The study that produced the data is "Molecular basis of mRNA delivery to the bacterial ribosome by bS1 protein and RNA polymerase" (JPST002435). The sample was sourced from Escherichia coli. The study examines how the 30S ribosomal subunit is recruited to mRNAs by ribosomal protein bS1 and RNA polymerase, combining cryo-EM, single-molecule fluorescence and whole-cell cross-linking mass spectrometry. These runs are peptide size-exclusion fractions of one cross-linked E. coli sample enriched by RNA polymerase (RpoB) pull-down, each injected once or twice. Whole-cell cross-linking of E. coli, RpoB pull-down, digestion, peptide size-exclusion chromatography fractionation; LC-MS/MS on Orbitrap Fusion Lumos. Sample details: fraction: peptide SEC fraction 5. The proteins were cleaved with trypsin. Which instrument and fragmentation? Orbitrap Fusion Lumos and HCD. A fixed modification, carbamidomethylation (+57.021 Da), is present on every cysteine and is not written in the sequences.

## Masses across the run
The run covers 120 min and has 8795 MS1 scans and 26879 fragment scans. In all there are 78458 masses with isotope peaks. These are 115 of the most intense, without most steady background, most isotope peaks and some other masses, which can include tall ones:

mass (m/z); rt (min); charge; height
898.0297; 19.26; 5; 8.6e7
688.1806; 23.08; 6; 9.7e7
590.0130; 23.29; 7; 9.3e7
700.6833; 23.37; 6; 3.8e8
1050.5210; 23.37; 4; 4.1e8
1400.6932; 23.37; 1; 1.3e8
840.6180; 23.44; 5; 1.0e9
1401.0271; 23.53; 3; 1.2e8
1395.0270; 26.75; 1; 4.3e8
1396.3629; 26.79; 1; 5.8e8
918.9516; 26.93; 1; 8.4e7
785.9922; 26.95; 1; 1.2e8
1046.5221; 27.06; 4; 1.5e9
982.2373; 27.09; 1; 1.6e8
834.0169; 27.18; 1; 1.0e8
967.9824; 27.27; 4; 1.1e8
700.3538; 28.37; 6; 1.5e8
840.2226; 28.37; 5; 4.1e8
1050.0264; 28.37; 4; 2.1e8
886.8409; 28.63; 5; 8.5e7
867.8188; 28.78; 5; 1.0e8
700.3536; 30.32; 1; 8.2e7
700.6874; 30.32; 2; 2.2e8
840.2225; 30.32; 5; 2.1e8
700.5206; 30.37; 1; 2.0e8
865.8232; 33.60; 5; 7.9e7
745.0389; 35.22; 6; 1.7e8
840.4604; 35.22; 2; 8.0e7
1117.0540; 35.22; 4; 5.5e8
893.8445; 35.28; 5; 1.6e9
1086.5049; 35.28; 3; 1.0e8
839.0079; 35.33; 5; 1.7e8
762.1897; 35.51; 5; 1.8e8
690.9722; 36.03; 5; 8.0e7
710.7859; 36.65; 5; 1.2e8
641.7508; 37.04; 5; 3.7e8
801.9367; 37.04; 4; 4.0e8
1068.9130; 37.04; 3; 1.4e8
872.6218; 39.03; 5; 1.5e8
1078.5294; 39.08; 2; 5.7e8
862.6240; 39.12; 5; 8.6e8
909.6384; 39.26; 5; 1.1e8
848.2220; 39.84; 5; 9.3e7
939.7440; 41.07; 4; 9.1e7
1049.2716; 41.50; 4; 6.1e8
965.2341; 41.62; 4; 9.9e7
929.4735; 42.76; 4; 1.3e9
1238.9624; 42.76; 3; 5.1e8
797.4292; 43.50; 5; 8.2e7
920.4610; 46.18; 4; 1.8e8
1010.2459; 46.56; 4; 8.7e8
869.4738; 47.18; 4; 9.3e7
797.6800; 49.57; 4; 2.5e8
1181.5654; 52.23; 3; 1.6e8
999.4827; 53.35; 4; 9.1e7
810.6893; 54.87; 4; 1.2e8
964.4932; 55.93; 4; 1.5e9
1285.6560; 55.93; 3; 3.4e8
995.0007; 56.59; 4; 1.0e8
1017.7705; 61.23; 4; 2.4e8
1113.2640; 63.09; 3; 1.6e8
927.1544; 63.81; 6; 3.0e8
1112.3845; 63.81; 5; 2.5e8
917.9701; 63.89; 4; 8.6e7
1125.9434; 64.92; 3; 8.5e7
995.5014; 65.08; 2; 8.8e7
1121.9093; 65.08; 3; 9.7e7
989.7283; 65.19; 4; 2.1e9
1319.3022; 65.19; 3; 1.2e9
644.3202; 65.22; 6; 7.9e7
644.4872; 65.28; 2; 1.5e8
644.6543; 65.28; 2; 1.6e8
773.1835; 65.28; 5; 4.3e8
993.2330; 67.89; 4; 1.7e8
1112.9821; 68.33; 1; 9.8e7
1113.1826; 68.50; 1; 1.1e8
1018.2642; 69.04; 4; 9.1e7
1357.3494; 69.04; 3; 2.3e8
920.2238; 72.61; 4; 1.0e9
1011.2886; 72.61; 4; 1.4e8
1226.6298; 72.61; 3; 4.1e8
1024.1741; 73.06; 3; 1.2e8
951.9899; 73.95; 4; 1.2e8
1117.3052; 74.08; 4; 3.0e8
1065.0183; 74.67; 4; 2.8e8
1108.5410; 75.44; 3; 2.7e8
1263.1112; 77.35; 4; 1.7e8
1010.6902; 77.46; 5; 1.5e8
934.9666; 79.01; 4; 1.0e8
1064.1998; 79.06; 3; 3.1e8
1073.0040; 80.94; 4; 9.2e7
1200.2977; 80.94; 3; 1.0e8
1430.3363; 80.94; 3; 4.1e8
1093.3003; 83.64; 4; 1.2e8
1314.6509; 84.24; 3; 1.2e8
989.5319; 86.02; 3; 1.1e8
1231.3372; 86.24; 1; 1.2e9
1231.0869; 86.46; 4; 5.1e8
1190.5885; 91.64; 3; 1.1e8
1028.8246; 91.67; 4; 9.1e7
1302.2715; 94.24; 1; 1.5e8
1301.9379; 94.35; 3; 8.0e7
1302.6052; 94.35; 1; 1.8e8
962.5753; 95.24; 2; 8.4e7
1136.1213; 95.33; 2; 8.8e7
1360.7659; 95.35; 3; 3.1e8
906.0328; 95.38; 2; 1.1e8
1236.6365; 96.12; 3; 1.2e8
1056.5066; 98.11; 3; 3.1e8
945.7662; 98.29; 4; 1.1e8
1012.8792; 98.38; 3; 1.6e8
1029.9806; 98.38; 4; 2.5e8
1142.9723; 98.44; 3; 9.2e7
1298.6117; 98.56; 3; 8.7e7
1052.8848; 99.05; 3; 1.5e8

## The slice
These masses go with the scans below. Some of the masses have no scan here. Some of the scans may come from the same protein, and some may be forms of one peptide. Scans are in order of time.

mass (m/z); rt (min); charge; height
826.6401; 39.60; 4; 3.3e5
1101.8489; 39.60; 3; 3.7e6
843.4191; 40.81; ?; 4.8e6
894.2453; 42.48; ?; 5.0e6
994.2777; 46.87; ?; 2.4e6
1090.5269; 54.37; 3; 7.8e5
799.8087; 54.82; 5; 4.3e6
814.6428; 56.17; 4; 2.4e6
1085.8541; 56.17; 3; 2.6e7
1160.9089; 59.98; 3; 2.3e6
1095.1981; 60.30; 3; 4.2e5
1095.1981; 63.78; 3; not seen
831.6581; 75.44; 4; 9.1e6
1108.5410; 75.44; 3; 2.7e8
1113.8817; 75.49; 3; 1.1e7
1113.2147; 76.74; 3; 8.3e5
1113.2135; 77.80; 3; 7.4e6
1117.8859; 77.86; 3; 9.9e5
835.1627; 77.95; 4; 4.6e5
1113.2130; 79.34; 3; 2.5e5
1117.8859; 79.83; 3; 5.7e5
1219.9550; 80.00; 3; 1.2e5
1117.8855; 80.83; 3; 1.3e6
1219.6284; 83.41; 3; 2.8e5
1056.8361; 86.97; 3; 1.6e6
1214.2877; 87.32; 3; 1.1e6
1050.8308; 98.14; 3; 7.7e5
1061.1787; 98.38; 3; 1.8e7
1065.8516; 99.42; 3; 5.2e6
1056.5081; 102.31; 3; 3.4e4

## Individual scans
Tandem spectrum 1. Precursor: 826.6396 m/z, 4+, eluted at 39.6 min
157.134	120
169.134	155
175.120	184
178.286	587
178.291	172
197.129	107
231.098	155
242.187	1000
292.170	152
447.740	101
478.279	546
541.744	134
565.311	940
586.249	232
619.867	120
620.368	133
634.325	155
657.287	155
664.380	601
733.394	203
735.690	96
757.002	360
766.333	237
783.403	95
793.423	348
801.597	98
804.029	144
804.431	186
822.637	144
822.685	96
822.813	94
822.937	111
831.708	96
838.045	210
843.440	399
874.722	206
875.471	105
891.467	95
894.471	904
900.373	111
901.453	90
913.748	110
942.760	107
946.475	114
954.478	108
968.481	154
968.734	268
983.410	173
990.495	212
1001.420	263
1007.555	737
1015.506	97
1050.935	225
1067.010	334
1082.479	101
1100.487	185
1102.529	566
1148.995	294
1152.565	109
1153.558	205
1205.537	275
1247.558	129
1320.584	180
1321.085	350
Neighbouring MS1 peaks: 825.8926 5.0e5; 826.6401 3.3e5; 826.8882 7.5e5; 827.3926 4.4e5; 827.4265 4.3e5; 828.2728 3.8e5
Labelled peaks: 169.13 -> internal PV-CO; 175.12 -> y1; 197.13 -> internal PV; 231.10 -> internal ET; 447.74 -> y8++; 478.28 -> y4; 565.31 -> y5; 586.25 -> b6; 657.29 -> b7; 664.38 -> y6; 793.42 -> y7; 843.44 -> y15++; 894.47 -> y8; 900.37 -> b10; 983.41 -> b11-H2O; 1001.42 -> b11; 1007.56 -> y9; 1050.94 -> b20++; 1067.01 -> y18++; 1082.48 -> b12-H2O; 1100.49 -> b12; 1102.53 -> y19++; 1149.00 -> b22++; 1205.54 -> b23++; 1247.56 -> b24-NH3++; 1320.58 -> b25++; 1321.09 -> b25++ isotope
Peptide call: GDGEQVAGGETVANW(diox)DPHTM(ox)PVITEVSGFVR - good

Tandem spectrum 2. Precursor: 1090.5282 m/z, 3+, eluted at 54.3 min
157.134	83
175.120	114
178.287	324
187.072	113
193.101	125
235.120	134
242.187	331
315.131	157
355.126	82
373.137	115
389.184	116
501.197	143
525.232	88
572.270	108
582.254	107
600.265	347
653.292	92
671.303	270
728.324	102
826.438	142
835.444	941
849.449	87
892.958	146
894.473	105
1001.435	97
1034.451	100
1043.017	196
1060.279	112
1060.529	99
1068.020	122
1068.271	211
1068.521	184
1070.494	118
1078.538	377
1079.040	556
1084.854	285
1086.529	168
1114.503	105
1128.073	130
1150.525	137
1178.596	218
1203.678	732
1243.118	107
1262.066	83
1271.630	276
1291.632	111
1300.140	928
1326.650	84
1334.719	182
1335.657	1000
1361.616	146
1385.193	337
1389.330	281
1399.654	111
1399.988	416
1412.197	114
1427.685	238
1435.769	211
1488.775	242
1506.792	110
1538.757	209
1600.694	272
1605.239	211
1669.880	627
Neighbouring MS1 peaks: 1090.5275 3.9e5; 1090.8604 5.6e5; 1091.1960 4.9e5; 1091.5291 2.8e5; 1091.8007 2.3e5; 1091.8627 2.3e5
Labelled peaks: none
Peptide call: none found

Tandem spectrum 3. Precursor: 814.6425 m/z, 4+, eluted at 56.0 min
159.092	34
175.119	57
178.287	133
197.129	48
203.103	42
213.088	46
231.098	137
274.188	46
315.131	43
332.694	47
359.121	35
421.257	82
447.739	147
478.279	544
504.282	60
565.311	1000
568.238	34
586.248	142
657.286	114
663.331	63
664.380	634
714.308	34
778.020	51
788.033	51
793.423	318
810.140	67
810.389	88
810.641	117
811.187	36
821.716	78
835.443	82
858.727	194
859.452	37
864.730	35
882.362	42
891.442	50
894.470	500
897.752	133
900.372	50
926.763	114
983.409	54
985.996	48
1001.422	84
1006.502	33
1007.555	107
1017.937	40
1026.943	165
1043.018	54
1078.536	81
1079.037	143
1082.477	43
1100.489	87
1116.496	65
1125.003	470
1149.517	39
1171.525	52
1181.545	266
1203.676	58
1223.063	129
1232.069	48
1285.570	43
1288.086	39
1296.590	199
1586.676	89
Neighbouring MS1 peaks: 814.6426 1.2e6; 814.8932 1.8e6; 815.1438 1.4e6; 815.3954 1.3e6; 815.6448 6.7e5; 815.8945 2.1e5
Relative to scan 1, the neutral mass is about 47.99 Da lighter. Recurring here: that scan's y1, y4, y5, y6, y7, y8, y8++ and y9. Moved by the same mass, divided by the ion's charge: that scan's b20++ to 1026.94, b22++ to 1125.00, b23++ to 1181.55, b25++ to 1296.59, y18++ to 1043.02.
Labelled peaks: 159.09 -> imm. W; 175.12 -> y1; 197.13 -> internal PV; 203.10 -> internal ET-CO; 213.09 -> internal DP; 231.10 -> internal ET; 274.19 -> y2; 315.13 -> internal GEQ; 332.69 -> y6++; 359.12 -> b4; 421.26 -> y3; 447.74 -> y8++; 478.28 -> y4; 504.28 -> y9++; 565.31 -> y5; 568.24 -> b6-H2O; 586.25 -> b6; 657.29 -> b7; 663.33 -> internal PHTMPV; 664.38 -> y6; 714.31 -> b8; 793.42 -> y7; 810.14 -> prec-H2O++++; 810.39 -> prec-NH3++++; 810.64 -> prec-NH3++++ isotope; 835.44 -> y15++; 882.36 -> b10-H2O; 894.47 -> y8; 900.37 -> b10; 983.41 -> b11-H2O; 986.00 -> y17++; 1001.42 -> b11; 1007.56 -> y9; 1017.94 -> b20-H2O++; 1026.94 -> b20++; 1043.02 -> y18++; 1078.54 -> y19++; 1079.04 -> y19++ isotope; 1082.48 -> b12-H2O; 1100.49 -> b12; 1116.50 -> b22-NH3++; 1125.00 -> b22++; 1171.53 -> b13; 1181.55 -> b23++; 1203.68 -> y11; 1223.06 -> b24-H2O++; 1232.07 -> b24++; 1285.57 -> b14; 1288.09 -> b25-NH3++; 1296.59 -> b25++; 1586.68 -> b16
Peptide call: GDGEQVAGGETVANWDPHTMPVITEVSGFVR - firm

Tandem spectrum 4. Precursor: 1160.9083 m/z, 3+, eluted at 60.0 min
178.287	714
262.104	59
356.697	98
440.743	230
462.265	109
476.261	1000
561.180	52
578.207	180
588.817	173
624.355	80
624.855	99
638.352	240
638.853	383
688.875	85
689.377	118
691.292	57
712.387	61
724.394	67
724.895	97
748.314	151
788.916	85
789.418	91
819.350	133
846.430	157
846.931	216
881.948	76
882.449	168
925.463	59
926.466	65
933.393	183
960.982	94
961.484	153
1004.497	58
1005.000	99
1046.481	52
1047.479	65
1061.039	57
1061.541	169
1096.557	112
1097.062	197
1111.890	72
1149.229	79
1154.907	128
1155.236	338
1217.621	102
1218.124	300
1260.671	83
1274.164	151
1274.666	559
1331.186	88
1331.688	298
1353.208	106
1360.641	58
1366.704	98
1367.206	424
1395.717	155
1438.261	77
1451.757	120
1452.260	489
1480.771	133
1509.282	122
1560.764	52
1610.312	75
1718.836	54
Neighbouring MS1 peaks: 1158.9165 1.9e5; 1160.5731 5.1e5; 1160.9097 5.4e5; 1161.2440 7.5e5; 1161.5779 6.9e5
Labelled peaks: 262.10 -> y2; 356.70 -> b7++; 440.74 -> b9++; 476.26 -> b10++; 561.18 -> y6-NH3; 578.21 -> y6; 588.82 -> b12++; 638.35 -> b13++; 688.88 -> b14++; 689.38 -> b14++ isotope; 691.29 -> y7; 712.39 -> b7; 724.39 -> b15++; 724.90 -> b15++ isotope; 748.31 -> y8; 788.92 -> b16++; 789.42 -> b16++ isotope; 819.35 -> y9; 846.43 -> b17++; 846.93 -> b17++ isotope; 881.95 -> b18++; 925.46 -> b19++; 960.98 -> b20++; 961.48 -> b20++ isotope; 1004.50 -> b21++; 1005.00 -> b21++ isotope; 1061.04 -> b22++; 1096.56 -> b23++; 1097.06 -> b23++ isotope; 1154.91 -> prec-H2O+++; 1155.24 -> prec-NH3+++; 1217.62 -> b25++; 1274.16 -> b26++; 1331.69 -> b27++; 1367.21 -> b28++; 1395.72 -> b29++; 1452.26 -> b30++; 1480.77 -> b31++; 1509.28 -> b32++; 1610.31 -> b34++
Peptide call: RRAAGEAPAAPQVTAEDASASLAELLN(deam)AGLGGSDNE - speculative or RRAAGEAPAAPQVTAEDASASLAELLNAGLGGSDNE as its M+1 isotope - speculative
The 1 Da shift has two readings: isotope or deamidation.

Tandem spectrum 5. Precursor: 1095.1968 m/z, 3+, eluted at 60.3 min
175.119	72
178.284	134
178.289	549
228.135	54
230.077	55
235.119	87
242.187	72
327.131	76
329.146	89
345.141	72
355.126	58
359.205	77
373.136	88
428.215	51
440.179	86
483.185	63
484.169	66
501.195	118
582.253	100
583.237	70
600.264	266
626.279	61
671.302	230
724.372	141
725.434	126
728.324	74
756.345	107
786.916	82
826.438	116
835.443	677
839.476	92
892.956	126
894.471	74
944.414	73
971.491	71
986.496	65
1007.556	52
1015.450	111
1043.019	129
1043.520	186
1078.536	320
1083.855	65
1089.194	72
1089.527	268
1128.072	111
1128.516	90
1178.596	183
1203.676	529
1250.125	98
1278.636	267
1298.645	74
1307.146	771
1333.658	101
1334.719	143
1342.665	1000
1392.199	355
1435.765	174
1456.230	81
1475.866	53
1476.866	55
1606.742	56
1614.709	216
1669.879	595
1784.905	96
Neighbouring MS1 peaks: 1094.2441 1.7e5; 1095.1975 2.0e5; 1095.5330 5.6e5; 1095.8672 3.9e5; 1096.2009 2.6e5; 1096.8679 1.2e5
Compared with scan 3, the neutral mass is about 28.03 Da heavier. The peaks in common include that scan's y1, y8, y9, y11, y15++, y18++ and y19++. Shifted by that mass: that scan's b12 to 1128.52, b16 to 1614.71.
Labelled peaks: 175.12 -> y1; 228.14 -> internal QV; 230.08 -> b3; 235.12 -> internal PH; 329.15 -> internal GE(me)Q; 345.14 -> a4; 355.13 -> b4-H2O; 373.14 -> b4; 428.22 -> internal GE(me)QV; 483.19 -> b5-H2O; 484.17 -> b5-NH3; 501.20 -> b5; 582.25 -> b6-H2O; 583.24 -> b6-NH3; 600.26 -> b6; 671.30 -> b7; 728.32 -> b8; 786.92 -> y14++; 826.44 -> y15-H2O++; 835.44 -> y15++; 892.96 -> y16++; 894.47 -> y8; 1007.56 -> y9; 1043.02 -> y18++; 1043.52 -> y18++ isotope; 1078.54 -> y19++; 1089.19 -> prec-H2O+++; 1089.53 -> prec-NH3+++; 1128.07 -> y20++; 1128.52 -> b12; 1178.60 -> y21++; 1203.68 -> y11; 1250.13 -> y22++; 1278.64 -> y23++; 1307.15 -> y24++; 1333.66 -> y25-H2O++; 1334.72 -> y12; 1342.67 -> y25++; 1392.20 -> y26++; 1435.77 -> y13; 1456.23 -> y27++; 1614.71 -> b16; 1669.88 -> y15; 1784.91 -> y16
Peptide call: GDGE(me)QVAGGE(me)TVANWDPHTMPVITEVSGFVR - good

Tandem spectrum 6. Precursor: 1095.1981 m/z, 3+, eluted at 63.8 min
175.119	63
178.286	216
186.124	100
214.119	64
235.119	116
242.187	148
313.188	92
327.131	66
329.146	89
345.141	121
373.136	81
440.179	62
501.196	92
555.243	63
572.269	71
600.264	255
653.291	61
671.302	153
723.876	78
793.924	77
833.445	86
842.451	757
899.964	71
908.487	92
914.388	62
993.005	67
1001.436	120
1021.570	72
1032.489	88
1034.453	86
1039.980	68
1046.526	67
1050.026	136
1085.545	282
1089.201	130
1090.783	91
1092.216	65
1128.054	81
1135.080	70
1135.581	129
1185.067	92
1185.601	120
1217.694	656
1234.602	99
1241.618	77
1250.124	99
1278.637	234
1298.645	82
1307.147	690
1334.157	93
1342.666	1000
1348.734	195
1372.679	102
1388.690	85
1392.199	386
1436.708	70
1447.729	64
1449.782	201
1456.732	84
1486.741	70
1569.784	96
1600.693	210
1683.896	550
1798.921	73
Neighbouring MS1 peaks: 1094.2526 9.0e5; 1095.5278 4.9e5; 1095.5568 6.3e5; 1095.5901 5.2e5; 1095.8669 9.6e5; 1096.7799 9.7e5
Labelled peaks: none
Peptide call: unknown

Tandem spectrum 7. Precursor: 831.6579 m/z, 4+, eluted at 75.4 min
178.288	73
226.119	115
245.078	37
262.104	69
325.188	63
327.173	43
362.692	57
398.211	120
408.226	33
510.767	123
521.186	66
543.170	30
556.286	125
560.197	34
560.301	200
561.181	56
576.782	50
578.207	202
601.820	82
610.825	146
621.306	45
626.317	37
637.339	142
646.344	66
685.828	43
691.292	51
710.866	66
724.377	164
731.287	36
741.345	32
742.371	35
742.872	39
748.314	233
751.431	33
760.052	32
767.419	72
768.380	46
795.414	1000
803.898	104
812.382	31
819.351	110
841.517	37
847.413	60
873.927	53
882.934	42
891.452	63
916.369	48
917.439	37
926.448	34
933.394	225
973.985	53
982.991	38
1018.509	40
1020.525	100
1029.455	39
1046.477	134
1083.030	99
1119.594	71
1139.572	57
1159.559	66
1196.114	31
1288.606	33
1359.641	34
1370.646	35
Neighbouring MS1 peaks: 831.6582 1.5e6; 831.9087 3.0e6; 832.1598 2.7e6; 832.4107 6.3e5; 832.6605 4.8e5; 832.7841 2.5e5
Labelled peaks: 226.12 -> internal PQ; 245.08 -> y2-NH3; 262.10 -> y2; 325.19 -> internal PQV; 327.17 -> b7++; 362.69 -> b8++; 398.21 -> b9++; 510.77 -> b11++; 521.19 -> y5; 556.29 -> b6; 560.20 -> y6-H2O; 560.30 -> b12++; 561.18 -> y6-NH3; 578.21 -> y6; 601.82 -> b13-H2O++; 610.83 -> b13++; 626.32 -> internal PQVTAE; 637.34 -> b14-H2O++; 646.34 -> b14++; 691.29 -> y7; 710.87 -> b15++; 724.38 -> b8; 731.29 -> y8-NH3; 748.31 -> y8; 767.42 -> a9; 768.38 -> b16++; 795.41 -> b9; 803.90 -> b17++; 819.35 -> y9; 847.41 -> b18++; 873.93 -> b19-H2O++; 882.93 -> b19++; 916.37 -> y10-NH3; 917.44 -> b20-H2O++; 926.45 -> b20++; 933.39 -> y10; 973.99 -> b21-H2O++; 982.99 -> b21++; 1018.51 -> b22++; 1020.53 -> b11; 1029.46 -> y11-NH3; 1046.48 -> y11; 1083.03 -> b23++; 1119.59 -> b12; 1139.57 -> b24++; 1159.56 -> y12; 1196.11 -> b25++; 1288.61 -> y13; 1359.64 -> y14
Peptide call: RAAGEAPAAPQVTAEDASASLAELLNAGLGGSDNE - firm

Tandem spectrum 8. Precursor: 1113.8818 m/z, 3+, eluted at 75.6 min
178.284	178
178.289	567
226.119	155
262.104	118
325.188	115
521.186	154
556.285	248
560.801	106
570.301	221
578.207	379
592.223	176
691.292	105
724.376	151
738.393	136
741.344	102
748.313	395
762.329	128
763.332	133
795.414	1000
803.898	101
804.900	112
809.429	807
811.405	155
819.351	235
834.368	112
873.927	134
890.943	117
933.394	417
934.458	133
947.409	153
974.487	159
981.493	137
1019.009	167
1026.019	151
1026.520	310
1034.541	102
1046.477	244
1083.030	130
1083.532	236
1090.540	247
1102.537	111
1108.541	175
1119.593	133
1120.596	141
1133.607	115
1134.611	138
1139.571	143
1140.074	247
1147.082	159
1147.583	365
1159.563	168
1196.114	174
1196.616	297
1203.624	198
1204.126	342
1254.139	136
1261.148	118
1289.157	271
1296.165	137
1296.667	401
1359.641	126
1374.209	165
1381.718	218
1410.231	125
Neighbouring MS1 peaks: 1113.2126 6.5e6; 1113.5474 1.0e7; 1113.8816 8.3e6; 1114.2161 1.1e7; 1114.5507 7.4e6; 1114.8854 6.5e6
Labelled peaks: none
Peptide call: none found

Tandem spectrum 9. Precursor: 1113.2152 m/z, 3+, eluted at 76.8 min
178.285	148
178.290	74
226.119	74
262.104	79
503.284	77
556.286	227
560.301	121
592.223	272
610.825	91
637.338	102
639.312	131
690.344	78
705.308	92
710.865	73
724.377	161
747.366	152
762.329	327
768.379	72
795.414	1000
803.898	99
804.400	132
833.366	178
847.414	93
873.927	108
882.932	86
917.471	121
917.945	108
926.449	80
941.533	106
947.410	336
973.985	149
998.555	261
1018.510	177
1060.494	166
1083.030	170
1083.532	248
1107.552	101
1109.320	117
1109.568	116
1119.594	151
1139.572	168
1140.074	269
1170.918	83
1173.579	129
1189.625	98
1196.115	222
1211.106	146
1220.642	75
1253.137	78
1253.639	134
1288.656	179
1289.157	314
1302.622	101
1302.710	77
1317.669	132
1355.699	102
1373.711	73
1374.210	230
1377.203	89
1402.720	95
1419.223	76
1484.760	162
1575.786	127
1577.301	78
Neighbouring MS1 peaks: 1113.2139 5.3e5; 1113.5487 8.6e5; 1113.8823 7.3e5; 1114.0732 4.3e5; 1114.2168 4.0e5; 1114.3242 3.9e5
Labelled peaks: none
Peptide call: not identified

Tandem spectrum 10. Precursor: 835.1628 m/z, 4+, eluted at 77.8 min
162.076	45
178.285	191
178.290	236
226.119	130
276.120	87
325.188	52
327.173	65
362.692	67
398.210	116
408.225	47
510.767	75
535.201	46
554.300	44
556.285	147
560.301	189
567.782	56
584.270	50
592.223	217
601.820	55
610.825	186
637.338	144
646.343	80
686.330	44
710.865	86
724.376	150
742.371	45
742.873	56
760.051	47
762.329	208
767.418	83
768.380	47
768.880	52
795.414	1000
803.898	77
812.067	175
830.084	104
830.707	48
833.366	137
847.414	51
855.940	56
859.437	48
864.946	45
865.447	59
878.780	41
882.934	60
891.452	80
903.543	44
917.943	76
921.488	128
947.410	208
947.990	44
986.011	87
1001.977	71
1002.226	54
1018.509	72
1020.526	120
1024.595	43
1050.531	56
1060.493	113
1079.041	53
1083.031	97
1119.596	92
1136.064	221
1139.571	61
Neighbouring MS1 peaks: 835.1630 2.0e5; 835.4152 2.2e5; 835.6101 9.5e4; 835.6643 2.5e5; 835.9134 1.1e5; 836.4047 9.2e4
Compared with scan 7, the neutral mass is about 14.02 Da heavier. The peaks in common include that scan's b15++, b16++, b17++, b18++, b19++, b22++, b23++ and b24++. Moved by the same mass: that scan's y2 to 276.12, y5 to 535.20, y6 to 592.22, y8 to 762.33, y9 to 833.37.
Labelled peaks: 162.08 -> y1; 226.12 -> internal PQ; 276.12 -> y2; 325.19 -> internal PQV; 327.17 -> b7++; 362.69 -> b8++; 398.21 -> b9++; 510.77 -> b11++; 535.20 -> y5; 556.29 -> b6; 560.30 -> b12++; 592.22 -> y6; 601.82 -> b13-H2O++; 610.83 -> b13++; 637.34 -> b14-H2O++; 646.34 -> b14++; 710.87 -> b15++; 724.38 -> b8; 762.33 -> y8; 767.42 -> a9; 768.38 -> b16++; 768.88 -> b16++ isotope; 795.41 -> b9; 803.90 -> b17++; 833.37 -> y9; 847.41 -> b18++; 882.93 -> b19++; 917.94 -> b20-NH3++; 947.41 -> y10; 1018.51 -> b22++; 1020.53 -> b11; 1060.49 -> y11; 1083.03 -> b23++; 1119.60 -> b12; 1139.57 -> b24++
Peptide call: RAAGEAPAAPQVTAEDASASLAELLNAGLGGSDNE(me) - good

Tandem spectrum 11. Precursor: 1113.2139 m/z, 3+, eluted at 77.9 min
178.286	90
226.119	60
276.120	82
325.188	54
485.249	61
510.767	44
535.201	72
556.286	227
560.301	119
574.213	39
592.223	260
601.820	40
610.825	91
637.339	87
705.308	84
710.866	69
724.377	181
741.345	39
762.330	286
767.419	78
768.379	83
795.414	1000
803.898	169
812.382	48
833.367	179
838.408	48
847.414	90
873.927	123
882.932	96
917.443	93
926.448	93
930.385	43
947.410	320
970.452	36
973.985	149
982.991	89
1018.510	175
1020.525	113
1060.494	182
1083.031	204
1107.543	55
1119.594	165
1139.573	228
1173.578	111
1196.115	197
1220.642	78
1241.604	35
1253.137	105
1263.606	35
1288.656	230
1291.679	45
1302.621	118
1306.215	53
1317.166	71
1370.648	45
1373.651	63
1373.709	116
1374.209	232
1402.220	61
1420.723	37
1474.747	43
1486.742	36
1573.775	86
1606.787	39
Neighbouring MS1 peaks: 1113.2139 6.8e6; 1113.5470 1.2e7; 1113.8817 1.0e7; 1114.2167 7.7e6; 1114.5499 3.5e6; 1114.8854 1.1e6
The same neutral mass as scan 10, in a different charge state and at about the same time. Shared peaks include that scan's b24++, y2, y5, y6, y8, y9, y10 and y11.
Labelled peaks: 226.12 -> internal PQ; 276.12 -> y2; 325.19 -> internal PQV; 485.25 -> b5; 510.77 -> b11++; 535.20 -> y5; 556.29 -> b6; 560.30 -> b12++; 574.21 -> y6-H2O; 592.22 -> y6; 601.82 -> b13-H2O++; 610.83 -> b13++; 637.34 -> b14-H2O++; 705.31 -> y7; 710.87 -> b15++; 724.38 -> b8; 762.33 -> y8; 767.42 -> a9; 768.38 -> b16++; 795.41 -> b9; 803.90 -> b17++; 833.37 -> y9; 838.41 -> b18-H2O++; 847.41 -> b18++; 873.93 -> b19-H2O++; 882.93 -> b19++; 917.44 -> b20-H2O++; 926.45 -> b20++; 930.39 -> y10-NH3; 947.41 -> y10; 973.99 -> b21-H2O++; 982.99 -> b21++; 1018.51 -> b22++; 1020.53 -> b11; 1060.49 -> y11; 1083.03 -> b23++; 1107.54 -> prec-NH3+++; 1119.59 -> b12; 1139.57 -> b24++; 1173.58 -> y12; 1196.12 -> b25++; 1220.64 -> b13; 1253.14 -> b26++; 1288.66 -> b27++; 1291.68 -> b14; 1302.62 -> y13; 1317.17 -> b28++; 1373.65 -> y14; 1373.71 -> b29++; 1374.21 -> b29++ isotope; 1402.22 -> b30++; 1420.72 -> b15; 1486.74 -> y15; 1573.78 -> y16; 1606.79 -> b17
Peptide call: RAAGEAPAAPQVTAEDASASLAELLNAGLGGSDNE(me) - good

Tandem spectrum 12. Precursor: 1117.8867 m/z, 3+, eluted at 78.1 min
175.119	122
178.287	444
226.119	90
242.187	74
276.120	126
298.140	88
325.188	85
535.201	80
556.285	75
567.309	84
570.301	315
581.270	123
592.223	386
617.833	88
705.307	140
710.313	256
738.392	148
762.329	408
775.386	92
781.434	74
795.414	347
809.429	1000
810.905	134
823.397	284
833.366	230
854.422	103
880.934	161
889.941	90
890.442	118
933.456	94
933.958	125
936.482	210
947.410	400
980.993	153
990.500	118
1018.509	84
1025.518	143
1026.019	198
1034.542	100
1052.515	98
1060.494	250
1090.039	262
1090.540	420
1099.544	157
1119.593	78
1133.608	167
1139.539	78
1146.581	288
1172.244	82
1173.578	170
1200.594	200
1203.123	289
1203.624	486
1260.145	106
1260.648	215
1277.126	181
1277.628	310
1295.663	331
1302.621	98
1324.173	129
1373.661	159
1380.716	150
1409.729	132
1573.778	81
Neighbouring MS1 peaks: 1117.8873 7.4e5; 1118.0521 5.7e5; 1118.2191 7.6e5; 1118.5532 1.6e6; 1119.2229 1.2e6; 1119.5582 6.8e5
Against scan 10, this peptide measures about 14.02 Da heavier. Shared peaks include that scan's y2, y5, y6, y8, y9, y10 and y11. Shifted by that mass: that scan's b6 to 570.30, b8 to 738.39, b9 to 809.43, b11 to 1034.54, b12 to 1133.61.
Labelled peaks: 226.12 -> internal PQ; 276.12 -> y2; 325.19 -> internal PQV; 535.20 -> y5; 567.31 -> b12++; 570.30 -> b6; 592.22 -> y6; 617.83 -> b13++; 705.31 -> y7; 738.39 -> b8; 762.33 -> y8; 775.39 -> b16++; 781.43 -> a9; 809.43 -> b9; 810.91 -> b17++; 833.37 -> y9; 854.42 -> b18++; 880.93 -> b19-H2O++; 889.94 -> b19++; 890.44 -> b19++ isotope; 933.46 -> b20++; 933.96 -> b20++ isotope; 947.41 -> y10; 980.99 -> b21-H2O++; 1025.52 -> b22++; 1026.02 -> b22++ isotope; 1034.54 -> b11; 1060.49 -> y11; 1090.04 -> b23++; 1090.54 -> b23++ isotope; 1133.61 -> b12; 1146.58 -> b24++; 1173.58 -> y12; 1203.12 -> b25++; 1203.62 -> b25++ isotope; 1260.15 -> b26++; 1260.65 -> b26++ isotope; 1295.66 -> b27++; 1302.62 -> y13; 1324.17 -> b28++; 1373.66 -> y14; 1380.72 -> b29++; 1573.78 -> y16
Peptide call: RAAGE(me)APAAPQVTAEDASASLAELLNAGLGGSDNE(me) - tentative or R(me)AAGEAPAAPQVTAEDASASLAELLNAGLGGSDNE(me) - speculative
These differ only in where the modification sits.

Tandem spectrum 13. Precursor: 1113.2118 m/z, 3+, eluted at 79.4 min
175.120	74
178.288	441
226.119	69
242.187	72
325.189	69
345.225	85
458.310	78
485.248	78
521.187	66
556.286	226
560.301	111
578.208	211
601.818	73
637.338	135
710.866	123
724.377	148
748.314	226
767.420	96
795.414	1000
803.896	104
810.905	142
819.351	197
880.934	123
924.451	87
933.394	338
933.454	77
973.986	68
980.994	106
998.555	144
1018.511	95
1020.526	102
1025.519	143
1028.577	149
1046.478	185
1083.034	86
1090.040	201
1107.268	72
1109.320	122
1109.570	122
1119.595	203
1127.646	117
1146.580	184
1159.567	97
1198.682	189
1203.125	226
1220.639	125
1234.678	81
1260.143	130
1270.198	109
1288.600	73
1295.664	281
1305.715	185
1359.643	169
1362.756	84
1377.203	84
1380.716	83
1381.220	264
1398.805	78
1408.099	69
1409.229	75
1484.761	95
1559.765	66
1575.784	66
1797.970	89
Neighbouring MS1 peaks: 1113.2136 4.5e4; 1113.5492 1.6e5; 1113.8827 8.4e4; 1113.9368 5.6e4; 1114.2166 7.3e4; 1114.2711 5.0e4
Labelled peaks: none
Peptide call: not identified

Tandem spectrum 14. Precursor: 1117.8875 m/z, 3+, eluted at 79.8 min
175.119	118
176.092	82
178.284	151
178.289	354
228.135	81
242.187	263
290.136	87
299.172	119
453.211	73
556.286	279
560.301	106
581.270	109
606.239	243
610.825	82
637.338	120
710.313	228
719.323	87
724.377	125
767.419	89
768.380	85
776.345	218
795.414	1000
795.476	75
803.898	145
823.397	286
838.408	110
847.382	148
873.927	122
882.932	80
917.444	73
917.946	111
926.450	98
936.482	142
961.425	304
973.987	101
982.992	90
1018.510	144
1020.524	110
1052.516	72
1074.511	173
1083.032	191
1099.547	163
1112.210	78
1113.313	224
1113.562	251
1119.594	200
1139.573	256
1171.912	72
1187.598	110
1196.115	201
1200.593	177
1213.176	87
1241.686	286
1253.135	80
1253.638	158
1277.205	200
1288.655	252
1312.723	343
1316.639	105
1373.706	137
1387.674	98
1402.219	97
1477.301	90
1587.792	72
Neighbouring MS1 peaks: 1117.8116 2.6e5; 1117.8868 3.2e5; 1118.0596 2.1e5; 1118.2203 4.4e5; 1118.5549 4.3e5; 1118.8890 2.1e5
Labelled peaks: none
Peptide call: none found

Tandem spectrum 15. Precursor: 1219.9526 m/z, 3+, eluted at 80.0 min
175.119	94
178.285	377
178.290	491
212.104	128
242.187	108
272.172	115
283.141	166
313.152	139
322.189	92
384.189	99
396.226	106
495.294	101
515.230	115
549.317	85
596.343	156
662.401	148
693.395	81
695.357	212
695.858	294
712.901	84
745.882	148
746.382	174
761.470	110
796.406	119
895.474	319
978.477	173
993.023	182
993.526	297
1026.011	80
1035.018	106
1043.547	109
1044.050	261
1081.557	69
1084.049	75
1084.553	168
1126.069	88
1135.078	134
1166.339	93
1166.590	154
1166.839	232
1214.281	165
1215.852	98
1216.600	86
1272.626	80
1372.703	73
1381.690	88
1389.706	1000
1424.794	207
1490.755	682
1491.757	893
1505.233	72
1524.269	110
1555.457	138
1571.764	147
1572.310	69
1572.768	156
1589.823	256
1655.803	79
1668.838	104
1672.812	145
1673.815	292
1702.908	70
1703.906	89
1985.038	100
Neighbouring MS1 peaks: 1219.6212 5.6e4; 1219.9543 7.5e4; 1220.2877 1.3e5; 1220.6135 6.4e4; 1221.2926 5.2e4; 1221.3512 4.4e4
Labelled peaks: 175.12 -> y1; 212.10 -> internal PN; 283.14 -> internal PNA; 313.15 -> internal PNT; 322.19 -> y2; 384.19 -> internal NTPA; 396.23 -> internal PNAL; 495.29 -> internal PALVN; 515.23 -> b5; 549.32 -> y4; 596.34 -> internal PNALVT; 662.40 -> y5; 695.36 -> y12++; 695.86 -> y12++ isotope; 745.88 -> y13++; 746.38 -> y13++ isotope; 761.47 -> y6; 796.41 -> b8; 895.47 -> b9; 993.02 -> y18++; 993.53 -> y18++ isotope; 1043.55 -> y19++; 1044.05 -> y19++ isotope; 1381.69 -> y26++; 1389.71 -> y12; 1490.76 -> y13; 1491.76 -> y13 isotope; 1571.76 -> b16; 1572.77 -> b16 isotope; 1589.82 -> y14; 1672.81 -> b17; 1673.82 -> b17 isotope; 1702.91 -> y15; 1703.91 -> y15 isotope; 1985.04 -> y18
Peptide call: AMPNTPALVNAGM(ox)TSVTPNALVTPEDTADVLNIFR as its M+1 isotope - fair or AMPNTPALVN(deam)AGM(ox)TSVTPNALVTPEDTADVLNIFR - speculative
The 1 Da shift has two readings: isotope or deamidation.

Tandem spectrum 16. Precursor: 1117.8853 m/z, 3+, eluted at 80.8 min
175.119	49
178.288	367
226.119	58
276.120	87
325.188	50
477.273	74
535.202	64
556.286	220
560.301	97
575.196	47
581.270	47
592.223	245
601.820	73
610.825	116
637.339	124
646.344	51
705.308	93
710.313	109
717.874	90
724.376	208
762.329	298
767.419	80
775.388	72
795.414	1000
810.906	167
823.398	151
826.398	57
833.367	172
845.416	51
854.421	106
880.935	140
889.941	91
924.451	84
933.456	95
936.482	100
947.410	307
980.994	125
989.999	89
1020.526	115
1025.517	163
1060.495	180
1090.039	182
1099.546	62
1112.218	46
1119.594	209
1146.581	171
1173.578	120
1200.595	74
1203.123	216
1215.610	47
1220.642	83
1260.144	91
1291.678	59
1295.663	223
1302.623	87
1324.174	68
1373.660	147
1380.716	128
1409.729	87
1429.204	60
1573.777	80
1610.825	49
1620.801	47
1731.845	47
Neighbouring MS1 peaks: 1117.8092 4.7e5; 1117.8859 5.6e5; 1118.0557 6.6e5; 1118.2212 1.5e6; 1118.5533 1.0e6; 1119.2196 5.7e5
Relative to scan 10, the neutral mass is about 14.01 Da heavier. Shared peaks include that scan's b14++, y2, y5, y6, y8, y9, y10 and y11. Shifted by that mass, divided by the ion's charge: that scan's b15++ to 717.87, b16++ to 775.39, b17++ to 810.91, b18++ to 854.42, b19++ to 889.94.
Labelled peaks: 226.12 -> internal PQ; 276.12 -> y2; 325.19 -> internal PQV; 535.20 -> y5; 556.29 -> b6; 560.30 -> b12++; 575.20 -> y6-NH3; 592.22 -> y6; 601.82 -> b13-H2O++; 610.83 -> b13++; 637.34 -> b14-H2O++; 646.34 -> b14++; 705.31 -> y7; 717.87 -> b15++; 724.38 -> b8; 762.33 -> y8; 767.42 -> a9; 775.39 -> b16++; 795.41 -> b9; 810.91 -> b17++; 833.37 -> y9; 845.42 -> b18-H2O++; 854.42 -> b18++; 880.94 -> b19-H2O++; 889.94 -> b19++; 924.45 -> b20-H2O++; 933.46 -> b20++; 947.41 -> y10; 980.99 -> b21-H2O++; 990.00 -> b21++; 1020.53 -> b11; 1025.52 -> b22++; 1060.50 -> y11; 1090.04 -> b23++; 1112.22 -> prec-NH3+++; 1119.59 -> b12; 1146.58 -> b24++; 1173.58 -> y12; 1203.12 -> b25++; 1220.64 -> b13; 1260.14 -> b26++; 1291.68 -> b14; 1295.66 -> b27++; 1302.62 -> y13; 1324.17 -> b28++; 1373.66 -> y14; 1380.72 -> b29++; 1573.78 -> y16; 1620.80 -> b17; 1731.85 -> y18
Peptide call: RAAGEAPAAPQVTAE(me)DASASLAELLNAGLGGSDNE(me) - fair or RAAGEAPAAPQVTAED(me)ASASLAELLNAGLGGSDNE(me) - speculative
These differ only in where the modification sits.

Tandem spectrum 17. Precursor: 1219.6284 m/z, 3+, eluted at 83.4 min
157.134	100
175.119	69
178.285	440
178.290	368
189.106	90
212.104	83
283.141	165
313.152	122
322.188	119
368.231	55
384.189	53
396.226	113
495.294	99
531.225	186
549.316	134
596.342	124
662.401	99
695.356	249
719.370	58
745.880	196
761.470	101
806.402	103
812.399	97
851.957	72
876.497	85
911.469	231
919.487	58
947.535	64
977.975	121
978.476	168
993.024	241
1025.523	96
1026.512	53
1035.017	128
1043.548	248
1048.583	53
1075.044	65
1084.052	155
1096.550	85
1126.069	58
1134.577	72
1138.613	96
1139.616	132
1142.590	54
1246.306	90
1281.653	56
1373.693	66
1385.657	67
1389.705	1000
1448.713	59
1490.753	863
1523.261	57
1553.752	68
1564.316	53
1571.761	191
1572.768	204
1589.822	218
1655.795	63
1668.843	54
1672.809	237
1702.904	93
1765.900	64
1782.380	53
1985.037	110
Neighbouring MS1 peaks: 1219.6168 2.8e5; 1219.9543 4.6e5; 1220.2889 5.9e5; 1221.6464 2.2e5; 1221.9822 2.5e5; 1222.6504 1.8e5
Labelled peaks: 175.12 -> y1; 212.10 -> internal PN; 283.14 -> internal PNA; 313.15 -> internal PNT; 322.19 -> y2; 384.19 -> internal NTPA; 396.23 -> internal PNAL; 495.29 -> internal PALVN; 531.23 -> b5; 549.32 -> y4; 596.34 -> internal PNALVT; 662.40 -> y5; 695.36 -> y12++; 745.88 -> y13++; 761.47 -> y6; 812.40 -> b8; 851.96 -> y15++; 876.50 -> y7; 911.47 -> b9; 947.54 -> y8; 993.02 -> y18++; 1043.55 -> y19++; 1048.58 -> y9; 1096.55 -> b11; 1373.69 -> y26++; 1385.66 -> b14; 1389.71 -> y12; 1490.75 -> y13; 1553.75 -> b16-H2O; 1571.76 -> b16; 1572.77 -> b16 isotope; 1589.82 -> y14; 1655.80 -> b17-NH3; 1672.81 -> b17; 1702.90 -> y15; 1985.04 -> y18
Peptide call: AM(ox)PNTPALVNAGMTSVTPNALVTPEDTADVLNIFR - good

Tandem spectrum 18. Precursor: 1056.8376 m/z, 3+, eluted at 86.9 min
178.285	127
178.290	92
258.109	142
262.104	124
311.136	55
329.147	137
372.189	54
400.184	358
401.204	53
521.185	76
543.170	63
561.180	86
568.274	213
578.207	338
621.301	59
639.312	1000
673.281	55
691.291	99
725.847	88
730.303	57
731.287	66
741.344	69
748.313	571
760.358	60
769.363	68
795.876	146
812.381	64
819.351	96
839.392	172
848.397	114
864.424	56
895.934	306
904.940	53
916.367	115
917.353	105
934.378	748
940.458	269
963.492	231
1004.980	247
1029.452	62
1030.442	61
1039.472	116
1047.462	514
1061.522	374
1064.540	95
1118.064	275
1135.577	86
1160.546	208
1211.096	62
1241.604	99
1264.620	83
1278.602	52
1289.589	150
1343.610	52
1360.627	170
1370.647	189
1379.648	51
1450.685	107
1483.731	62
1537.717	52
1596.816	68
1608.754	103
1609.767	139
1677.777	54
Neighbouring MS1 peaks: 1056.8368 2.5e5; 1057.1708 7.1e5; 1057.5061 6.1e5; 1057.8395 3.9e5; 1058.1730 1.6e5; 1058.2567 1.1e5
Compared with scan 7, the neutral mass is about 155.11 Da lighter. Recurring here: that scan's y2, y5, y6, y7, y8 and y9.
Labelled peaks: 258.11 -> internal AGE; 262.10 -> y2; 311.14 -> b4-H2O; 329.15 -> b4; 372.19 -> a5; 400.18 -> b5; 401.20 -> internal VTAE; 521.19 -> y5; 561.18 -> y6-NH3; 568.27 -> b7; 578.21 -> y6; 621.30 -> b8-H2O; 639.31 -> b8; 673.28 -> y7-H2O; 691.29 -> y7; 730.30 -> y8-H2O; 731.29 -> y8-NH3; 748.31 -> y8; 819.35 -> y9; 864.42 -> b10; 916.37 -> y10-H2O; 917.35 -> y10-NH3; 934.38 -> y10; 963.49 -> b11; 1029.45 -> y11-H2O; 1030.44 -> y11-NH3; 1047.46 -> y11; 1064.54 -> b12; 1135.58 -> b13; 1160.55 -> y12; 1264.62 -> b14; 1289.59 -> y13; 1343.61 -> y14-NH3; 1360.63 -> y14; 1379.65 -> b15; 1450.69 -> b16; 1537.72 -> b17; 1608.75 -> b18; 1609.77 -> b18 isotope; 1677.78 -> b19-H2O
Peptide call: AAGEAPAAPQVTAEDASASLAELLN(deam)AGLGGSDNE - firm

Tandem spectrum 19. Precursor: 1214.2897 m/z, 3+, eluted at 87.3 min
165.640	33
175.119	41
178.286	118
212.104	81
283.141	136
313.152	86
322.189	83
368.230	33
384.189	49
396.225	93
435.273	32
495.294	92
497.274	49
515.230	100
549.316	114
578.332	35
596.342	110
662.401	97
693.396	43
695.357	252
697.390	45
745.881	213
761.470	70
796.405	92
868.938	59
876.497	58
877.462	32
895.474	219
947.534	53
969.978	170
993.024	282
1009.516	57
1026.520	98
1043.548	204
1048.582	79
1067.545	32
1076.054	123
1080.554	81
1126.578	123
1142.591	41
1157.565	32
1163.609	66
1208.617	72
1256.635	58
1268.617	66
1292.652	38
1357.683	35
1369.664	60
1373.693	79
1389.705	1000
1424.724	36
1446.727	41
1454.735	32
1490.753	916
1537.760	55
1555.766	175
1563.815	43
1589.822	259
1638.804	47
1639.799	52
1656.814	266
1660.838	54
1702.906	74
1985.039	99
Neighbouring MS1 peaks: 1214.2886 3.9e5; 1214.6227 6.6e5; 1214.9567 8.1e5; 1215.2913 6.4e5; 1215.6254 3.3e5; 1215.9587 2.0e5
Compared with scan 17, this peptide measures about 16.02 Da lighter. The peaks in common include scan 17's y13, y13++, y14, y15, y18, y18++, y19++ and y26++. Moved by the same mass: that scan's b9 to 895.47, b11 to 1080.55, b14 to 1369.66, b16 to 1555.77, b17 to 1656.81.
Labelled peaks: 175.12 -> y1; 212.10 -> internal PN; 283.14 -> internal PNA; 313.15 -> internal PNT; 322.19 -> y2; 384.19 -> internal NTPA; 396.23 -> internal PNAL; 435.27 -> y3; 495.29 -> internal PALVN; 515.23 -> b5; 549.32 -> y4; 596.34 -> internal PNALVT; 662.40 -> y5; 695.36 -> y12++; 745.88 -> y13++; 761.47 -> y6; 796.41 -> b8; 876.50 -> y7; 877.46 -> b9-H2O; 895.47 -> b9; 947.53 -> y8; 993.02 -> y18++; 1009.52 -> b10; 1043.55 -> y19++; 1048.58 -> y9; 1080.55 -> b11; 1163.61 -> y10; 1208.62 -> prec-NH3+++; 1268.62 -> b13; 1292.65 -> y11; 1369.66 -> b14; 1373.69 -> y26++; 1389.71 -> y12; 1490.75 -> y13; 1537.76 -> b16-H2O; 1555.77 -> b16; 1563.82 -> y30++; 1589.82 -> y14; 1638.80 -> b17-H2O; 1639.80 -> b17-NH3; 1656.81 -> b17; 1702.91 -> y15; 1985.04 -> y18
Peptide call: AMPNTPALVNAGMTSVTPNALVTPEDTADVLNIFR - firm

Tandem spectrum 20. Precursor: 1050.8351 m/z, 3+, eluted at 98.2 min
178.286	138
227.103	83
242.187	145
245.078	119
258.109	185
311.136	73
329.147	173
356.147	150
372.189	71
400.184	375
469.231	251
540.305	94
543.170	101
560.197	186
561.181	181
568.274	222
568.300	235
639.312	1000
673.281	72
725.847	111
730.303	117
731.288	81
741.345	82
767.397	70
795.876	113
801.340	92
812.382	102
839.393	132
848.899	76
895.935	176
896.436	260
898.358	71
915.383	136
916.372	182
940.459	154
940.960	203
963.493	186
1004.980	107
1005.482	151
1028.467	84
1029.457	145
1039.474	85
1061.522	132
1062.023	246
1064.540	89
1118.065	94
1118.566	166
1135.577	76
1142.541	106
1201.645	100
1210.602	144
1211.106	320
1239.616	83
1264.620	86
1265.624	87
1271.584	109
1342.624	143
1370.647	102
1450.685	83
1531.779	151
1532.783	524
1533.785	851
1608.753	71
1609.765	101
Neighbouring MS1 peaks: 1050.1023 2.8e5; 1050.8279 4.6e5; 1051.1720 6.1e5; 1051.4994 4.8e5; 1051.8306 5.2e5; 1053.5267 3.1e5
Compared with scan 18, this peptide measures about 18.01 Da lighter. Shared peaks include scan 18's b7, b8, b11, b12, b13, b14, b16 and b18. Shifted by that mass: scan 18's y10 to 916.37, y11 to 1029.46, y12 to 1142.54, y13 to 1271.58, y14 to 1342.62.
Labelled peaks: 245.08 -> y2; 258.11 -> internal AGE; 311.14 -> b4-H2O; 329.15 -> b4; 372.19 -> a5; 400.18 -> b5; 543.17 -> y6-H2O; 561.18 -> y6; 568.27 -> b7; 639.31 -> b8; 731.29 -> y8; 898.36 -> y10-H2O; 916.37 -> y10; 963.49 -> b11; 1029.46 -> y11; 1064.54 -> b12; 1135.58 -> b13; 1142.54 -> y12; 1264.62 -> b14; 1265.62 -> b14 isotope; 1271.58 -> y13; 1342.62 -> y14; 1450.69 -> b16; 1608.75 -> b18; 1609.77 -> b18 isotope
Peptide call: AAGEAPAAPQVTAEDASASLAELLNAGLGGSDN(-nh3)E - fair

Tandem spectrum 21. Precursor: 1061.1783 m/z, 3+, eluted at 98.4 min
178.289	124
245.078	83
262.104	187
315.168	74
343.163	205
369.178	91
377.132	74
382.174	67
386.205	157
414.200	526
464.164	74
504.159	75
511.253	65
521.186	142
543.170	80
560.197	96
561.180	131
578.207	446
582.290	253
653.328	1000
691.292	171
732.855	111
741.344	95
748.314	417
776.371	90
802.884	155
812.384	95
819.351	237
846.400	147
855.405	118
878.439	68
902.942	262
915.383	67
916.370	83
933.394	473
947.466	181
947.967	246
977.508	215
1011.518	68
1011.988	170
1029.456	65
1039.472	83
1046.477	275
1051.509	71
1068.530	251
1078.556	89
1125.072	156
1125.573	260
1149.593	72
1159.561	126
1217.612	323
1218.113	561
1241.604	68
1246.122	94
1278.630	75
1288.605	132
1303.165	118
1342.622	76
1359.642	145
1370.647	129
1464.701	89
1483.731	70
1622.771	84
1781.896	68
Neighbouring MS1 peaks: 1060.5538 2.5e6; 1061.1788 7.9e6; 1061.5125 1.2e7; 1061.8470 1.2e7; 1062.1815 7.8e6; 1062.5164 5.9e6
Relative to scan 18, this peptide measures about 13.02 Da heavier. Shared peaks include that scan's y2, y5, y6, y7, y8 and y9.
Labelled peaks: 245.08 -> y2-NH3; 262.10 -> y2; 315.17 -> a4; 343.16 -> b4; 369.18 -> internal GE(me)AP; 377.13 -> y3; 386.21 -> a5; 414.20 -> b5; 464.16 -> y4; 504.16 -> y5-NH3; 511.25 -> b6; 521.19 -> y5; 560.20 -> y6-H2O; 561.18 -> y6-NH3; 578.21 -> y6; 582.29 -> b7; 653.33 -> b8; 691.29 -> y7; 748.31 -> y8; 819.35 -> y9; 878.44 -> b10; 915.38 -> y10-H2O; 916.37 -> y10-NH3; 933.39 -> y10; 977.51 -> b11; 1029.46 -> y11-NH3; 1046.48 -> y11; 1078.56 -> b12; 1149.59 -> b13; 1159.56 -> y12; 1278.63 -> b14; 1288.61 -> y13; 1342.62 -> y14-NH3; 1359.64 -> y14; 1464.70 -> b16; 1622.77 -> b18
Peptide call: AAGE(me)APAAPQVTAEDASASLAELLNAGLGGSDNE - good

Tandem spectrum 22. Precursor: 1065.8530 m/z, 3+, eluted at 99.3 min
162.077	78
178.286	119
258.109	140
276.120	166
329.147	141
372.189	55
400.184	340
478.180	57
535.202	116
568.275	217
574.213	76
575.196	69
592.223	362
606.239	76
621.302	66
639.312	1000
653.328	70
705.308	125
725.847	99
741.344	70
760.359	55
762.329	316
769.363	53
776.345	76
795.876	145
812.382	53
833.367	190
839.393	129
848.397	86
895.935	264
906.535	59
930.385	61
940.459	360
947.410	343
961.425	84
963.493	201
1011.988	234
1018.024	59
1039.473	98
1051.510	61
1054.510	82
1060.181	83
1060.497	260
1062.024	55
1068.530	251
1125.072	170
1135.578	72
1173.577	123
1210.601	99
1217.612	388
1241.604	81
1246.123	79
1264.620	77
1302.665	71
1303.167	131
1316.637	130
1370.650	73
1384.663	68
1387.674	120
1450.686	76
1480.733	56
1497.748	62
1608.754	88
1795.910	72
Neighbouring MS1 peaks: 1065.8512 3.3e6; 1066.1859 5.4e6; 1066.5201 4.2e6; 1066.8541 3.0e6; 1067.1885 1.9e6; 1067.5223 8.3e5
Against scan 21, the neutral mass is about 14.02 Da heavier. Shifted by that mass: scan 21's y2 to 276.12, y4 to 478.18, y5 to 535.20, y6 to 592.22, y7 to 705.31.
Labelled peaks: 162.08 -> y1; 258.11 -> y2-H2O; 276.12 -> y2; 329.15 -> b4; 372.19 -> a5; 400.18 -> b5; 478.18 -> y4; 535.20 -> y5; 568.28 -> b7; 574.21 -> y6-H2O; 575.20 -> y6-NH3; 592.22 -> y6; 621.30 -> b8-H2O; 639.31 -> b8; 705.31 -> y7; 762.33 -> y8; 833.37 -> y9; 930.39 -> y10-NH3; 947.41 -> y10; 963.49 -> b11; 1060.18 -> prec-NH3+++; 1060.50 -> y11; 1135.58 -> b13; 1173.58 -> y12; 1264.62 -> b14; 1316.64 -> y13; 1370.65 -> y14-NH3; 1387.67 -> y14; 1450.69 -> b16; 1608.75 -> b18
Peptide call: AAGEAPAAPQVTAEDASASLAE(me)LLNAGLGGSDNE(me) - good

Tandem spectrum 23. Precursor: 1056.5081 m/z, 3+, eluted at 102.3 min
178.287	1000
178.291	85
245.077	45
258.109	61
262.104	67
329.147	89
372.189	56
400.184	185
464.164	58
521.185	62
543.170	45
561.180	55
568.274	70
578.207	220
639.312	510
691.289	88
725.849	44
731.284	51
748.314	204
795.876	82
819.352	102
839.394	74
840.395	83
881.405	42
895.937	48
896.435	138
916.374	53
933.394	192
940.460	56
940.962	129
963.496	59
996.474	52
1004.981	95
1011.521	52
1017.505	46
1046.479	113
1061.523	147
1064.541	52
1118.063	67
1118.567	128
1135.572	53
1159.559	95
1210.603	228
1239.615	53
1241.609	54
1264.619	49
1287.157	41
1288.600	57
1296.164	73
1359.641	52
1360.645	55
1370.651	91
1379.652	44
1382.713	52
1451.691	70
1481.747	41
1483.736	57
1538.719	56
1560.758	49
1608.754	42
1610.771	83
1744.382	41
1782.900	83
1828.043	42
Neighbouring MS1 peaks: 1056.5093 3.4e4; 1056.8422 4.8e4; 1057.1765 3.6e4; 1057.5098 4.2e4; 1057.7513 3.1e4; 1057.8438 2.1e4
Compared with scan 18, the neutral mass is about 0.99 Da lighter. The peaks in common include scan 18's b15, b18, y2, y5, y6, y7, y8 and y9. Moved by the same mass: that scan's y10 to 933.39, y11 to 1046.48, y12 to 1159.56, y13 to 1288.60, y14 to 1359.64.
Labelled peaks: 245.08 -> y2-NH3; 258.11 -> internal AGE; 262.10 -> y2; 329.15 -> b4; 372.19 -> a5; 400.18 -> b5; 464.16 -> y4; 521.19 -> y5; 561.18 -> y6-NH3; 568.27 -> b7; 578.21 -> y6; 639.31 -> b8; 691.29 -> y7; 731.28 -> y8-NH3; 748.31 -> y8; 819.35 -> y9; 916.37 -> y10-NH3; 933.39 -> y10; 963.50 -> b11; 1046.48 -> y11; 1064.54 -> b12; 1135.57 -> b13; 1159.56 -> y12; 1264.62 -> b14; 1288.60 -> y13; 1359.64 -> y14; 1360.65 -> y14 isotope; 1379.65 -> b15; 1608.75 -> b18
Peptide call: AAGEAPAAPQVTAEDASASLAELLNAGLGGSDNE - firm

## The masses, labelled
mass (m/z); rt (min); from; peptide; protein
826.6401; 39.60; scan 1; GDGEQVAGGETVANW(diox)DPHTM(ox)PVITEVSGFVR; rpoC
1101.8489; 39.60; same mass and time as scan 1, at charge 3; GDGEQVAGGETVANW(diox)DPHTM(ox)PVITEVSGFVR; rpoC
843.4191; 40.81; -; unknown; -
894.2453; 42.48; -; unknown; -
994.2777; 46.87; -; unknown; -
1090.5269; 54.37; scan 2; unknown; -
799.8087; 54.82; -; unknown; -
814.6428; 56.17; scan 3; GDGEQVAGGETVANWDPHTMPVITEVSGFVR; rpoC
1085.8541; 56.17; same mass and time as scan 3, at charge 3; GDGEQVAGGETVANWDPHTMPVITEVSGFVR; rpoC
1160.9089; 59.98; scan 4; RRAAGEAPAAPQVTAEDASASLAELLN(deam)AGLGGSDNE (only a guess); rpoC, if the peptide is right
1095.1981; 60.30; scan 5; GDGE(me)QVAGGE(me)TVANWDPHTMPVITEVSGFVR; rpoC
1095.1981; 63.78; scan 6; unknown; -
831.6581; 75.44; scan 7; RAAGEAPAAPQVTAEDASASLAELLNAGLGGSDNE; rpoC
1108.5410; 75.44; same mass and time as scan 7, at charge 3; RAAGEAPAAPQVTAEDASASLAELLNAGLGGSDNE; rpoC
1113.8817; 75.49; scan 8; unknown; -
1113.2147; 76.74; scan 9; unknown; -
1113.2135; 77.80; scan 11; RAAGEAPAAPQVTAEDASASLAELLNAGLGGSDNE(me); rpoC
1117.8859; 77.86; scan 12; RAAGE(me)APAAPQVTAEDASASLAELLNAGLGGSDNE(me) (site uncertain); rpoC
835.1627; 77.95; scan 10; RAAGEAPAAPQVTAEDASASLAELLNAGLGGSDNE(me); rpoC
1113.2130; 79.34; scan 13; unknown; -
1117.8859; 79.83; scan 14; unknown; -
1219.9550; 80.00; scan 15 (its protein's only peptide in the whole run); AMPNTPALVNAGM(ox)TSVTPNALVTPEDTADVLNIFR as its M+1 isotope (uncertain); proC (rests on one peptide)
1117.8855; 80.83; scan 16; RAAGEAPAAPQVTAE(me)DASASLAELLNAGLGGSDNE(me) (site uncertain); rpoC
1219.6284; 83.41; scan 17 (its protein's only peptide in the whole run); AM(ox)PNTPALVNAGMTSVTPNALVTPEDTADVLNIFR; proC (rests on one peptide)
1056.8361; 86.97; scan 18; AAGEAPAAPQVTAEDASASLAELLN(deam)AGLGGSDNE; rpoC
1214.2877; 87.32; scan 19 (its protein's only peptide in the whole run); AMPNTPALVNAGMTSVTPNALVTPEDTADVLNIFR; proC (rests on one peptide)
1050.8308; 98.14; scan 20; AAGEAPAAPQVTAEDASASLAELLNAGLGGSDN(-nh3)E (uncertain); rpoC, if the peptide is right
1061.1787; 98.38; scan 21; AAGE(me)APAAPQVTAEDASASLAELLNAGLGGSDNE; rpoC
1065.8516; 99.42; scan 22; AAGEAPAAPQVTAEDASASLAE(me)LLNAGLGGSDNE(me); rpoC
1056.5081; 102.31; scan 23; AAGEAPAAPQVTAEDASASLAELLNAGLGGSDNE; rpoC

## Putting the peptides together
- Scans 1, 3, 5, 7, 10, 11, 12, 16, 18, 21, 22 and 23: 3 peptides of DNA-directed RNA polymerase subunit beta' (rpoC, P0A8T8). These scans cover residues 1006-1036 and 1373-1407 of its 1407 residues. Scans 4 and 20 may belong here too.